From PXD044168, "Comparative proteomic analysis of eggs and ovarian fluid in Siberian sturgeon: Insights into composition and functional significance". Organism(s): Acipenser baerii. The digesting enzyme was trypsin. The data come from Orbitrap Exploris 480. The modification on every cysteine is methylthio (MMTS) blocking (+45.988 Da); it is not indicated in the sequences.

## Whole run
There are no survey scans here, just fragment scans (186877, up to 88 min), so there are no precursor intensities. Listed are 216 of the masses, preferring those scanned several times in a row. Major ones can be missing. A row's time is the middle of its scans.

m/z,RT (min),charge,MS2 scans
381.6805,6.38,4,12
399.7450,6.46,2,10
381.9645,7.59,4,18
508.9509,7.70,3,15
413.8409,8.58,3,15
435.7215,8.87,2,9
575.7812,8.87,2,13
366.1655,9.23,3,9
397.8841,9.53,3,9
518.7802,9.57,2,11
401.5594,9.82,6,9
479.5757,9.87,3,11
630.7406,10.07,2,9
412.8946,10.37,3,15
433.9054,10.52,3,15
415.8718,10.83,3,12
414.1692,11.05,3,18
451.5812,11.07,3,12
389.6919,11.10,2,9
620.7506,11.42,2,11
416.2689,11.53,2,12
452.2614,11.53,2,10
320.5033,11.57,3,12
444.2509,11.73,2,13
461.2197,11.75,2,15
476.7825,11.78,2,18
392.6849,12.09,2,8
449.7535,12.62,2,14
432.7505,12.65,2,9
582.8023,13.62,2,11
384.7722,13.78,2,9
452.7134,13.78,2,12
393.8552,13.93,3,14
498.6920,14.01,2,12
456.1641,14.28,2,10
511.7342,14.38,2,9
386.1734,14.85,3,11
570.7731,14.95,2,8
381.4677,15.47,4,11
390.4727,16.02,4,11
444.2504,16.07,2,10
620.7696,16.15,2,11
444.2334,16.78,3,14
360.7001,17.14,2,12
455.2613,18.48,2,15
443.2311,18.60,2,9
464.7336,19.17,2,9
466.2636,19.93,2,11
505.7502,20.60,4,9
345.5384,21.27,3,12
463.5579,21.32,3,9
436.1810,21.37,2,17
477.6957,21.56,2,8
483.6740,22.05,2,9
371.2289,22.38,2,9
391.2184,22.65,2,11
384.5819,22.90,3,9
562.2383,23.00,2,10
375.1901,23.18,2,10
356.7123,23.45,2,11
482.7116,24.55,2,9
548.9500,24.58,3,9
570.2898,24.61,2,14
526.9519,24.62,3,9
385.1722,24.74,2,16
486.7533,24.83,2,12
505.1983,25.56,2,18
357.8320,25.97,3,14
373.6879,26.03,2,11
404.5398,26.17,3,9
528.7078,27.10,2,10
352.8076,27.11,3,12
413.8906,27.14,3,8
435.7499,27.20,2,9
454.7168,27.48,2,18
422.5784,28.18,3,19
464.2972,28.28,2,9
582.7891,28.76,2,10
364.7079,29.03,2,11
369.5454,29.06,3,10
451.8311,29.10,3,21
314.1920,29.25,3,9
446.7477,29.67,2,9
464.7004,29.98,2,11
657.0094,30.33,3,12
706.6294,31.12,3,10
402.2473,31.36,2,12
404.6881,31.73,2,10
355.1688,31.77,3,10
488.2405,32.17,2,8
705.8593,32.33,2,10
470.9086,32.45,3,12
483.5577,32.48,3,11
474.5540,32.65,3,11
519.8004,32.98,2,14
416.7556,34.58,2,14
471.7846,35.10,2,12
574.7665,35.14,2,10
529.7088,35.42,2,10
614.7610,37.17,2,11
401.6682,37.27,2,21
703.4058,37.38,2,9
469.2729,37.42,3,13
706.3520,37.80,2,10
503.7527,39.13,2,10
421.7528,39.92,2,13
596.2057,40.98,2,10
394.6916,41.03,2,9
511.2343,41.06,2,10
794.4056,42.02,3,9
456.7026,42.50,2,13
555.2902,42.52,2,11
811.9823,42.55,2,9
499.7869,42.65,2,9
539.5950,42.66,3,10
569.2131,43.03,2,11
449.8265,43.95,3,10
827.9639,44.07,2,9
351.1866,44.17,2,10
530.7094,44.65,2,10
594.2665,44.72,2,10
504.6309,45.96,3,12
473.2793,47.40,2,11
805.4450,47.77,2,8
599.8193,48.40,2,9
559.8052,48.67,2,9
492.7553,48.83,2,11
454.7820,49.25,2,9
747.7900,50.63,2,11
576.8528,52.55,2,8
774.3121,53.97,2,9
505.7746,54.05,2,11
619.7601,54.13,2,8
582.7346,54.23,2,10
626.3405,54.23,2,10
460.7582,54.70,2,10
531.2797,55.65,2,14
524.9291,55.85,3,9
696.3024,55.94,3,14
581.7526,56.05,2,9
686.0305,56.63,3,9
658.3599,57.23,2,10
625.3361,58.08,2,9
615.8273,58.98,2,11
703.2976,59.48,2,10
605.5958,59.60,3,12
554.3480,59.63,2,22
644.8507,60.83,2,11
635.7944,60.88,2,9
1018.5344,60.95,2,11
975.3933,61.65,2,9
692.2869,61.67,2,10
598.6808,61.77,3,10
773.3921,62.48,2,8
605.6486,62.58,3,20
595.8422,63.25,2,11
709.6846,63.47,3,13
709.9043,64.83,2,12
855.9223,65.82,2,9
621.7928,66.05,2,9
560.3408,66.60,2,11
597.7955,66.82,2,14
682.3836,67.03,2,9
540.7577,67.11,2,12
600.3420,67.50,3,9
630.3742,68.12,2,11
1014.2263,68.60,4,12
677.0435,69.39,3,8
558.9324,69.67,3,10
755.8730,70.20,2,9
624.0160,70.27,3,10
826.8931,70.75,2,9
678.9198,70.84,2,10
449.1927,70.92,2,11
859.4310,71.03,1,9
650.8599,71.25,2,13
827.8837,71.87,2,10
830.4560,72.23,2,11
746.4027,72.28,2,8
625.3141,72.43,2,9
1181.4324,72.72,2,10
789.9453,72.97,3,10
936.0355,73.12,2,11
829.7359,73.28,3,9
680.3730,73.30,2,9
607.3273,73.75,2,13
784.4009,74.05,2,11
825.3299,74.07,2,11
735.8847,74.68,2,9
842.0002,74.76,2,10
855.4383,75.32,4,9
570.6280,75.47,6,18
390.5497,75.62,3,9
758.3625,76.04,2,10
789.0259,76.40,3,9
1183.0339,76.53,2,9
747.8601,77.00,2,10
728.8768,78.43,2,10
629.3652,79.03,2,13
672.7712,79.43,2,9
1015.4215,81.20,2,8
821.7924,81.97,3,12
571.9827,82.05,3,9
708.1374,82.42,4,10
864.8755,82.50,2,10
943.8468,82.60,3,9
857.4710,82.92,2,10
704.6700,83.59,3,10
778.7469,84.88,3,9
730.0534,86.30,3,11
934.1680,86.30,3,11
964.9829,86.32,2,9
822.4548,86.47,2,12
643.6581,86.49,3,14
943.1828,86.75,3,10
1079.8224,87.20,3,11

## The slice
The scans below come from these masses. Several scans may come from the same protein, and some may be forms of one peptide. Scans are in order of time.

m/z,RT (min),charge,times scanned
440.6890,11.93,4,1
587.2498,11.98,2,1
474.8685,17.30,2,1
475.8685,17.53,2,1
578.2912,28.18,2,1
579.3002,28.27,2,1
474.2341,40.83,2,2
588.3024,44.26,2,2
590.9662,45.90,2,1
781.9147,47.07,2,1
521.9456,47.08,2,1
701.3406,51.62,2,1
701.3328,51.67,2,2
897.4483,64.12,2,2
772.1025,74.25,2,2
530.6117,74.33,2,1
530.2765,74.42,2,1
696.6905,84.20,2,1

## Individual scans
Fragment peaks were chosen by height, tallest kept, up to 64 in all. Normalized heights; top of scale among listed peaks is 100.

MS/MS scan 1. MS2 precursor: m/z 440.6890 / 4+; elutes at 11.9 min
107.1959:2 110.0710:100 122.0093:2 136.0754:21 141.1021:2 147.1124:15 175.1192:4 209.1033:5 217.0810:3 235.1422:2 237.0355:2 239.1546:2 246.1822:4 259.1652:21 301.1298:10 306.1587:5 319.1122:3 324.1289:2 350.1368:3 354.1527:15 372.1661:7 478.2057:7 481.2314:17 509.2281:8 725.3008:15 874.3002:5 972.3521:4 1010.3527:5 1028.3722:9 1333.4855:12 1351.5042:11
Peptide call: HYAHTDCPGHADYVK [high, 99%]
Peaks accounted for: y1 (147.1124), y2 (246.1822), b2 (301.1298), b3 (372.1661), b4 (509.2281), b6 (725.3008), b7 (874.3002), b9 (1028.3722), b12 (1351.5042), b3-H2O (354.1527), b9-H2O (1010.3527), b12-H2O (1333.4855), a4 (481.2314), internal AH (209.1033), internal TD (217.0810), internal HAD (324.1289), internal ADY (350.1368), internal PGHAD (478.2057), immonium H (110.0710), immonium Y (136.0754)

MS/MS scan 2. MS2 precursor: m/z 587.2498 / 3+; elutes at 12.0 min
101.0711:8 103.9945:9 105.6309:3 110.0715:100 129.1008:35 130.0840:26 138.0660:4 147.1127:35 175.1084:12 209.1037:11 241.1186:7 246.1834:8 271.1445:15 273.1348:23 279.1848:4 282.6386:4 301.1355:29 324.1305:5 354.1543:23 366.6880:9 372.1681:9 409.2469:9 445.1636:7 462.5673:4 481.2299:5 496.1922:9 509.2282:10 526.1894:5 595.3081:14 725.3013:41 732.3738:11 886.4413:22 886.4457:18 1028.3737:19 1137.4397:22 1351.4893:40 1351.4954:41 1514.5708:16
The same neutral mass as scan 1, in a different charge state and at about the same time. Recurring here: scan 1's b2, b3, b4, b6, b9, b12, y1 and y2.
Peptide call: HYAHTDCPGHADYVK [high, 99%]
Peaks accounted for: y1 (147.1127), y2 (246.1834), y3 (409.2469), y5 (595.3081), y6 (732.3738), y6^2 (366.6880), y8 (886.4413), b2 (301.1355), b3 (372.1681), b4 (509.2282), b6 (725.3013), b9 (1028.3737), b12 (1351.4954), b13 (1514.5708), y1-NH3 (130.0840), b3-H2O (354.1543), a2 (273.1348), a4 (481.2299), internal AH (209.1037), internal HAD (324.1305), immonium H (110.0715)

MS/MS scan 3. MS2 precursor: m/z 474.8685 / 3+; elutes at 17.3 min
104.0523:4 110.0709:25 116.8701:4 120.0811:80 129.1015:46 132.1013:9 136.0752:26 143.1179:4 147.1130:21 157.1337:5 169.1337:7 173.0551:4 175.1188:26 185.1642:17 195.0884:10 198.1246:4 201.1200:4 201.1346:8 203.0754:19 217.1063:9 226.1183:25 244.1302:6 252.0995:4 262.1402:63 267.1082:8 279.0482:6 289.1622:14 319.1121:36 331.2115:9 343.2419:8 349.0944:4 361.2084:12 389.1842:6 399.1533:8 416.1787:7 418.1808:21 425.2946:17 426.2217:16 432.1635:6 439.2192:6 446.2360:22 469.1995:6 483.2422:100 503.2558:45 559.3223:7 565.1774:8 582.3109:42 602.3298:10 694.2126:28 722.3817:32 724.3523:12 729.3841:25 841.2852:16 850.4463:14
Peptide call: KGDDCEFVGHNR [high, 99%]
Peaks accounted for: y1 (175.1188), y2 (289.1622), y3 (426.2217), y4 (483.2422), y5 (582.3109), y6 (729.3841), b4 (416.1787), b5 (565.1774), b6 (694.2126), b7 (841.2852), b4-NH3 (399.1533), internal GD (173.0551), internal GH (195.0884), internal CE (279.0482), immonium H (110.0709), immonium F (120.0811)

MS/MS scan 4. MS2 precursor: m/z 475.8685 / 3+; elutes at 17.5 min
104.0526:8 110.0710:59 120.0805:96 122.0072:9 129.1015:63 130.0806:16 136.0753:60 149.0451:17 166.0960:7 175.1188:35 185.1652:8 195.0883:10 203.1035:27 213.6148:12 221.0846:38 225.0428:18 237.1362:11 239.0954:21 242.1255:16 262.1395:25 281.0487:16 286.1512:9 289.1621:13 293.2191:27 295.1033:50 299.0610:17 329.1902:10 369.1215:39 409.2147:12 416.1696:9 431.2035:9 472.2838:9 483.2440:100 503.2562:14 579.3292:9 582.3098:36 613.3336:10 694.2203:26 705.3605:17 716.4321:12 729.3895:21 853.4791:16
Peptide call: KGDDCEFVGHNR picked at isotope +3 [high, 99%]
Peaks accounted for: y1 (175.1188), y2 (289.1621), y3^2 (213.6148), y4 (483.2440), y4^2 (242.1255), y5 (582.3098), y6 (729.3895), b6 (694.2203), internal GH (195.0883), immonium H (110.0710), immonium F (120.0805)

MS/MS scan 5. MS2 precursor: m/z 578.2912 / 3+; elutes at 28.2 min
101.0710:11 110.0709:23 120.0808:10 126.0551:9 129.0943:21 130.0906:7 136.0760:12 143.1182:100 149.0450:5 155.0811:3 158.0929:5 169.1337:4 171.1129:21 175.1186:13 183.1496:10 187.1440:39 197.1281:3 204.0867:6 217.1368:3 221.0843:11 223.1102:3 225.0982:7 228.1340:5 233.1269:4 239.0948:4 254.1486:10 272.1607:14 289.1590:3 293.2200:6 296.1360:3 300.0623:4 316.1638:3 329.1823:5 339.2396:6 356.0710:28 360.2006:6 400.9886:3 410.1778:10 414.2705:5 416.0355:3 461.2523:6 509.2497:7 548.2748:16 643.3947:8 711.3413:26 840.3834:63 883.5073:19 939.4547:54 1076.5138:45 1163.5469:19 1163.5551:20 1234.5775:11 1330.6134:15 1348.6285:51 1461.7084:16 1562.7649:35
Peptide call: GITINASHVEYSTANR [high, 99%]
Peaks accounted for: y1 (175.1186), y2 (289.1590), y3 (360.2006), y4 (461.2523), y5 (548.2748), y6 (711.3413), y7 (840.3834), y8 (939.4547), y9 (1076.5138), y10 (1163.5469), y11 (1234.5775), y12 (1348.6285), y13 (1461.7084), y14 (1562.7649), b2 (171.1129), b3 (272.1607), y1-NH3 (158.0929), y12-H2O (1330.6134), b3-H2O (254.1486), a2 (143.1182), internal SH (225.0982), internal IN (228.1340), internal ASH (296.1360), internal TIN (329.1823), internal NASH (410.1778), immonium H (110.0709), immonium Y (136.0760)

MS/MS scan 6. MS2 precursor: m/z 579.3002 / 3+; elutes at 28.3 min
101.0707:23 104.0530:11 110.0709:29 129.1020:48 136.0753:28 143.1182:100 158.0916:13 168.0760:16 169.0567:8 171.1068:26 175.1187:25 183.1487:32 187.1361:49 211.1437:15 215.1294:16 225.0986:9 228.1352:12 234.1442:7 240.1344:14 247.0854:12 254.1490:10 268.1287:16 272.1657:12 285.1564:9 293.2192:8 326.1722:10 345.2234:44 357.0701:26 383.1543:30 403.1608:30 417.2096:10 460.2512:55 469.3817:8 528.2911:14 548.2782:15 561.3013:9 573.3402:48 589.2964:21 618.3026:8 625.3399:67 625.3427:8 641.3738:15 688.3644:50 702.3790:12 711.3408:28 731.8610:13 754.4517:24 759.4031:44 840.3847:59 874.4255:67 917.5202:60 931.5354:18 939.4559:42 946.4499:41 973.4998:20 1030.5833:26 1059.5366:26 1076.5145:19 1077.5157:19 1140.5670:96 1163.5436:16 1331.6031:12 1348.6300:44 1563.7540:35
Peptide call: GITINASHVEYSTANR picked at isotope +3 [fairly high, 90%]
Peaks accounted for: y1 (175.1187), y5 (548.2782), y6 (711.3408), y7 (840.3847), y8 (939.4559), y9 (1076.5145), y10 (1163.5436), y12 (1348.6300), y1-NH3 (158.0916), y12-NH3 (1331.6031), b3-H2O (254.1490), a2 (143.1182), immonium H (110.0709), immonium Y (136.0753), y9+i (1077.5157)

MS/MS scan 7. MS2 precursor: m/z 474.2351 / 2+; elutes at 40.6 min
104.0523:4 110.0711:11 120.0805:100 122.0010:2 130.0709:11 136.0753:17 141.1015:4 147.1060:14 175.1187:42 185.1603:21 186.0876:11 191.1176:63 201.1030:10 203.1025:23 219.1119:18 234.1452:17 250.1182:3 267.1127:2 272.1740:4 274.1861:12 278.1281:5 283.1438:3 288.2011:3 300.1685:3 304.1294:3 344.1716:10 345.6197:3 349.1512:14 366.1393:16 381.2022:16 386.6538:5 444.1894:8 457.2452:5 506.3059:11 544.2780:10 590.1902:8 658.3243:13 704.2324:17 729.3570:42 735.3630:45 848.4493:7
Peptide call: AFANYFSK [medium, 65%]
Peaks accounted for: y2 (234.1452), y4 (544.2780), y5 (658.3243), y6 (729.3570), b2 (219.1119), b2-H2O (201.1030), a2 (191.1176), internal AN (186.0876), internal ANY (349.1512), immonium F (120.0805), immonium Y (136.0753)

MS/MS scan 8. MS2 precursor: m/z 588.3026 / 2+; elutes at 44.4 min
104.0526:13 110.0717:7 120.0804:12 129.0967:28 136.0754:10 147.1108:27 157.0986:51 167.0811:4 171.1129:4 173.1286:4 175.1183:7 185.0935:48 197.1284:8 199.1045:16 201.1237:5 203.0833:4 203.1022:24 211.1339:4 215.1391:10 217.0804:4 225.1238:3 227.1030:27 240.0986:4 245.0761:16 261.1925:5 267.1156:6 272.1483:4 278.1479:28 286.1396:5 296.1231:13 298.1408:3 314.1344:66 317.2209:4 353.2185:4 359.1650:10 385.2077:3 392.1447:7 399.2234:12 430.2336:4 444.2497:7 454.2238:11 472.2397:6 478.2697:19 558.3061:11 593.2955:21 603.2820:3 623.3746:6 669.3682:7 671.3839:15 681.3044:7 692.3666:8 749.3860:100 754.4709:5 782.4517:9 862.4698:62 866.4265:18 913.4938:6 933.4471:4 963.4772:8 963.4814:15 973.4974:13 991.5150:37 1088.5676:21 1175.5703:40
Peptide call: SPEIGVDSIMK [high, 99%]
Peaks accounted for: y1 (147.1108), y4 (478.2697), y5 (593.2955), y6 (692.3666), y7 (749.3860), y8 (862.4698), y9 (991.5150), y10 (1088.5676), b2 (185.0935), b3 (314.1344), y9-H2O (973.4974), b2-H2O (167.0811), b3-H2O (296.1231), a2 (157.0986), a3 (286.1396), internal IG (171.1129), internal SI-CO (173.1286), internal SI (201.1237), internal PE (227.1030), internal IGVD (385.2077), internal EIGV (399.2234), immonium M (104.0526)

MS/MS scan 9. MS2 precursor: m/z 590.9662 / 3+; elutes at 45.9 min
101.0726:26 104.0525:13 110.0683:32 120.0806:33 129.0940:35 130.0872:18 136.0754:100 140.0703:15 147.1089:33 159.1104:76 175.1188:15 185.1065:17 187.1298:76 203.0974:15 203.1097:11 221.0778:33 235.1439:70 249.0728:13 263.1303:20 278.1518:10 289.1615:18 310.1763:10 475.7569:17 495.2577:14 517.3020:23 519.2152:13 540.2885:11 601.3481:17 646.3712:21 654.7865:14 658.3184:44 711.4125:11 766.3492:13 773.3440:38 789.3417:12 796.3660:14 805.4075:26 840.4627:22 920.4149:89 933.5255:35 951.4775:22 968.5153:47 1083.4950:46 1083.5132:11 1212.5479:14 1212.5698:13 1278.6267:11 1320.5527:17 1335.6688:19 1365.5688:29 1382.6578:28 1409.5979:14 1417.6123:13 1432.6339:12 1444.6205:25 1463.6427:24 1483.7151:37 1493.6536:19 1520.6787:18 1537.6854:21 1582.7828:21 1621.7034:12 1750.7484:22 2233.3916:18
Peptide call: SVVTGIEMFHQHLDR picked at isotope +2 [medium, 75%]
Peaks accounted for: y1 (175.1188), y4 (540.2885), y6 (805.4075), y8 (1083.5132), y9 (1212.5479), y11 (1382.6578), y12 (1483.7151), y13 (1582.7828), b11-NH3 (1212.5698), a2 (159.1104), immonium M (104.0525), immonium F (120.0806)

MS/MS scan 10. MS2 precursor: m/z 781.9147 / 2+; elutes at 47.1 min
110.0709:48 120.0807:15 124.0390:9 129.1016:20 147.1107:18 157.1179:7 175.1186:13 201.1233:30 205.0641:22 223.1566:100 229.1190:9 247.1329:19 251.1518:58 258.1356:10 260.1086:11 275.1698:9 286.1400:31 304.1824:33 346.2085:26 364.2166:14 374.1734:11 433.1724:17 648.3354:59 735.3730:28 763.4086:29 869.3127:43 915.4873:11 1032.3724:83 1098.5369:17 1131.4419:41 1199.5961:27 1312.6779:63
Peptide call: HIITYSLSPFEQK [high, 99%]
Peaks accounted for: y1 (147.1107), y2 (275.1698), y5 (648.3354), y6 (735.3730), y9 (1098.5369), y10 (1199.5961), y11 (1312.6779), b2 (251.1518), b8 (915.4873), y1-H2O (129.1016), a2 (223.1566), internal SL (201.1233), internal PFE (374.1734), immonium H (110.0709), immonium F (120.0807)

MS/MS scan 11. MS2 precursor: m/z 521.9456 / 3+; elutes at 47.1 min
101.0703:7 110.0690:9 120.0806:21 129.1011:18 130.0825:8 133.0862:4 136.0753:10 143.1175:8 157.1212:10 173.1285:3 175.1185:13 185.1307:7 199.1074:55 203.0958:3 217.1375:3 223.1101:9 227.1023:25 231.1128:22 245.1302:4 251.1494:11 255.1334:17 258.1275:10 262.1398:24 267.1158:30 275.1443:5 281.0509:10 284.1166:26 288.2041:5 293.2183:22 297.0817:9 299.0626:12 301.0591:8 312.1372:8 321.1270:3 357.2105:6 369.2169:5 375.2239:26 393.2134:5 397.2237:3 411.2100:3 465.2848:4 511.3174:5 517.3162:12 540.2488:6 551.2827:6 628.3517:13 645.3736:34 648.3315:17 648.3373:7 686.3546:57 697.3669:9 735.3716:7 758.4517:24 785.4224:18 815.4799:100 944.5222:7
Peptide call: HIITYSLSPFEQK picked at isotope +1 [fairly high, 85%]
Peaks accounted for: y4 (551.2827), y5 (648.3373), y6 (735.3716), b2 (251.1494), b4 (465.2848), b5 (628.3517), y1-H2O (129.1011), y11-NH3^2 (648.3315), b6-H2O (697.3669), immonium Q (101.0703), immonium H (110.0690), immonium F (120.0806), immonium Y (136.0753)

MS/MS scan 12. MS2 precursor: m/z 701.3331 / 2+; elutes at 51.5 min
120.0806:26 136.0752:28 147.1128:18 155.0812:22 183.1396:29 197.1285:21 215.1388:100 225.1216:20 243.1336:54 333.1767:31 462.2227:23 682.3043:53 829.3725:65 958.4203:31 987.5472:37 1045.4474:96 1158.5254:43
Peptide call: ELLSEFGYEGEK picked at isotope +1 [high, 99%]
Peaks accounted for: y1 (147.1128), y3 (333.1767), y4 (462.2227), y6 (682.3043), y7 (829.3725), y8 (958.4203), y9 (1045.4474), y10 (1158.5254), b2 (243.1336), b2-H2O (225.1216), a2 (215.1388), immonium F (120.0806), immonium Y (136.0752)

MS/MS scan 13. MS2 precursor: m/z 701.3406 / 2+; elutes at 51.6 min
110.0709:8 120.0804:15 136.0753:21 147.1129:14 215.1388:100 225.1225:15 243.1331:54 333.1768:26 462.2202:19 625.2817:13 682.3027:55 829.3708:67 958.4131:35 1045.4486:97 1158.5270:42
Peptide call: ELLSEFGYEGEK picked at isotope +1 [fairly high, 90%]
Peaks accounted for: y1 (147.1129), y3 (333.1768), y4 (462.2202), y5 (625.2817), y6 (682.3027), y7 (829.3708), y8 (958.4131), y9 (1045.4486), y10 (1158.5270), b2 (243.1331), b2-H2O (225.1225), a2 (215.1388), immonium F (120.0804), immonium Y (136.0753)

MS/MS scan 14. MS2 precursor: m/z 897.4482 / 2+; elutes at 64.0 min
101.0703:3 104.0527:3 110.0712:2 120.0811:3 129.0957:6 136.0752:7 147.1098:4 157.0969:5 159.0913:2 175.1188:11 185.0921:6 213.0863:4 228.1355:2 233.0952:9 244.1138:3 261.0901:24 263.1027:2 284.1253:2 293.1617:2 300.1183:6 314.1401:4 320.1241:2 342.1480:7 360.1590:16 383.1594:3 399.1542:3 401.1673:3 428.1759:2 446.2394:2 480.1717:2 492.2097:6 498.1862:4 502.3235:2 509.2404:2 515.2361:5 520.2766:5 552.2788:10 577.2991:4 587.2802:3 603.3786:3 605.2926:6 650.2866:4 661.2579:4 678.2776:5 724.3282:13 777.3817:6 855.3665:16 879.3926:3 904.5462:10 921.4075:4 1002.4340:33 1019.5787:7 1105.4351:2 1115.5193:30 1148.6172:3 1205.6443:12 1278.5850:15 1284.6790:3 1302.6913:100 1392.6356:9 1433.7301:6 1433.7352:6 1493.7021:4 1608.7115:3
Peptide call: EMVMPGEDTSLTLTLR picked at isotope +1 [high, 99%]
Peaks accounted for: y1 (175.1188), y5 (603.3786), y8 (904.5462), y9 (1019.5787), y10 (1148.6172), y11 (1205.6443), y12 (1302.6913), y13 (1433.7301), b2 (261.0901), b3 (360.1590), y12-H2O (1284.6790), b3-H2O (342.1480), a2 (233.0952), internal PGE (284.1253), internal PGED (399.1542), immonium M (104.0527)

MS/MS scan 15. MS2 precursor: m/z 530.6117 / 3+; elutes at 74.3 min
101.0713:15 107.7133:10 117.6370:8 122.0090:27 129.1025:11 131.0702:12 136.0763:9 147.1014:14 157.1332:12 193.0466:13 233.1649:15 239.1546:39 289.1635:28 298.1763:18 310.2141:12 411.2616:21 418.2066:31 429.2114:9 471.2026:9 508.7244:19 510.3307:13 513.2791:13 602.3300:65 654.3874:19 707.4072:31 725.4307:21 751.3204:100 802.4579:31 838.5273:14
Peptide call: TPVIVGSALCALENR picked at isotope +1 [high, 99%]
Peaks accounted for: y2 (289.1635), y3 (418.2066), y5 (602.3300), y6 (751.3204), b3 (298.1763), b4 (411.2616), b5 (510.3307), b7 (654.3874), b8 (725.4307), y4-H2O (513.2791), b8-H2O (707.4072), internal PVI (310.2141)

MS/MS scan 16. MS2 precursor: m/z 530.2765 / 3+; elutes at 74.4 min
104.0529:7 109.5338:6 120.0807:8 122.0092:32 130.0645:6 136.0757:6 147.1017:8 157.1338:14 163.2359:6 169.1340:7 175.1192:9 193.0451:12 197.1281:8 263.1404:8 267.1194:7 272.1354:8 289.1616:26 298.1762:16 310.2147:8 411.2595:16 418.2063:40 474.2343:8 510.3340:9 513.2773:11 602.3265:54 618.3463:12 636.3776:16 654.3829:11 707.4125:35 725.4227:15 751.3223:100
Peptide call: TPVIVGSALCALENR [high, 99%]
Peaks accounted for: y1 (175.1192), y2 (289.1616), y3 (418.2063), y5 (602.3265), y6 (751.3223), b3 (298.1762), b4 (411.2595), b5 (510.3340), b7 (654.3829), b8 (725.4227), y2-NH3 (272.1354), y4-H2O (513.2773), b7-H2O (636.3776), b8-H2O (707.4125), internal PV-CO (169.1340), internal PV (197.1281), internal PVI (310.2147)

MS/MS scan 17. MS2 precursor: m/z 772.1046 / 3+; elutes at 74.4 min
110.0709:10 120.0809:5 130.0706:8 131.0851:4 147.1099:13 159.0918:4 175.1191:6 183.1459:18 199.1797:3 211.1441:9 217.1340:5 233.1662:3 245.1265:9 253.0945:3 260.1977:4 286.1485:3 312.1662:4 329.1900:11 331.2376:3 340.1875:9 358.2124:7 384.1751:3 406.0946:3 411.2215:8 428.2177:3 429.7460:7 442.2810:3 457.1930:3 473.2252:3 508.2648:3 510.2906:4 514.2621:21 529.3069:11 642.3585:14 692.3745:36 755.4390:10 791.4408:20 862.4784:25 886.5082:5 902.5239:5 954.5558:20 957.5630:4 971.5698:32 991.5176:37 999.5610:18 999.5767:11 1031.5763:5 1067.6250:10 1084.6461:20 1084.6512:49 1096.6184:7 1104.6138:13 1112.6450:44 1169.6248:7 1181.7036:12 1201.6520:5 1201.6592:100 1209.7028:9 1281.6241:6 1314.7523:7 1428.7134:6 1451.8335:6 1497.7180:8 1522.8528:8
Peptide call: RELDKPFLLPIEAVYSIPGR picked at isotope +1 [high, 99%]
Peaks accounted for: y1 (175.1191), y3 (329.1900), y4 (442.2810), y5 (529.3069), y6 (692.3745), y7 (791.4408), y8 (862.4784), y9 (991.5176), y10 (1104.6138), y11 (1201.6592), y12 (1314.7523), b2 (286.1485), b4 (514.2621), b5 (642.3585), b8 (999.5610), b9 (1112.6450), b10 (1209.7028), b12 (1451.8335), b13 (1522.8528), y3-NH3 (312.1662), a8 (971.5698), a9 (1084.6512), a10 (1181.7036), internal LP (211.1441), internal PF-CO (217.1340), internal PF (245.1265), internal PIE (340.1875), internal PFL (358.2124), internal PIEA (411.2215), internal PIEAV (510.2906), immonium F (120.0809)

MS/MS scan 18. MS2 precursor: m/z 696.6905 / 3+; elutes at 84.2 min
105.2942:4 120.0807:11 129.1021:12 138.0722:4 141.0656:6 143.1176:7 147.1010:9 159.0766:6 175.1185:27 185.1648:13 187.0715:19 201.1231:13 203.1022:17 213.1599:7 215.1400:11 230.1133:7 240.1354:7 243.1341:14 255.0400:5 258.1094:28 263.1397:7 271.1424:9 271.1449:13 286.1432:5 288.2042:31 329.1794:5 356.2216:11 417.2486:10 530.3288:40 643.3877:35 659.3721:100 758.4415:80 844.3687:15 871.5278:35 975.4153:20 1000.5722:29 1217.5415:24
Peptide call: ADAVDDKEMLELVELEIR [high, 99%]
Peaks accounted for: y1 (175.1185), y2 (288.2042), y3 (417.2486), y4 (530.3288), y5 (659.3721), y6 (758.4415), y7 (871.5278), y8 (1000.5722), b2 (187.0715), b3 (258.1094), b8 (844.3687), b9 (975.4153), b11 (1217.5415), a2 (159.0766), a3 (230.1133), internal LV-CO (185.1648), internal LV (213.1599), internal LE-CO (215.1400), internal LE (243.1341), internal DAV (286.1432), internal LEL (356.2216)

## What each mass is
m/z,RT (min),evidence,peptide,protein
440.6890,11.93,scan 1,HYAHTDCPGHADYVK,Tufm
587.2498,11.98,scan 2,HYAHTDCPGHADYVK,Tufm
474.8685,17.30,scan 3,KGDDCEFVGHNR,Tufm
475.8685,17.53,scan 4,KGDDCEFVGHNR picked at isotope +3,Tufm
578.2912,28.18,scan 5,GITINASHVEYSTANR,Tufm
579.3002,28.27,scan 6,GITINASHVEYSTANR picked at isotope +3,Tufm
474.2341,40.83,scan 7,AFANYFSK (uncertain),"Cytochrome b-c1 complex subunit 8 (A0A444V2X8), if the peptide is right"
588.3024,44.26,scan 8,SPEIGVDSIMK,Tufm
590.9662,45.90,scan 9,SVVTGIEMFHQHLDR picked at isotope +2 (uncertain),"Tufm, if the peptide is right"
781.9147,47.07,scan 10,HIITYSLSPFEQK,Cytochrome b-c1 complex subunit 8 (A0A444V2X8)
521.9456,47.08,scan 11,HIITYSLSPFEQK picked at isotope +1,Cytochrome b-c1 complex subunit 8 (A0A444V2X8)
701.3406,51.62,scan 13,ELLSEFGYEGEK picked at isotope +1,Tufm
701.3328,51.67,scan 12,ELLSEFGYEGEK picked at isotope +1,Tufm
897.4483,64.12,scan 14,EMVMPGEDTSLTLTLR picked at isotope +1,Tufm
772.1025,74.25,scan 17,RELDKPFLLPIEAVYSIPGR picked at isotope +1,Tufm
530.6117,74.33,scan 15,TPVIVGSALCALENR picked at isotope +1,Tufm
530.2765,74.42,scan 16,TPVIVGSALCALENR,Tufm
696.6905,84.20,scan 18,ADAVDDKEMLELVELEIR,Tufm

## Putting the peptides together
- Scans 1, 2, 3, 4, 5, 6, 8, 12, 13, 14, 15, 16, 17 and 18: 9 peptides of Elongation factor Tu (Tufm, A0AAD8FSW4, Acipenser oxyrinchus). These scans cover residues 108-138, 186-241, 255-274, 289-300 and 399-414 of its 454 residues. Scan 9 may belong here too.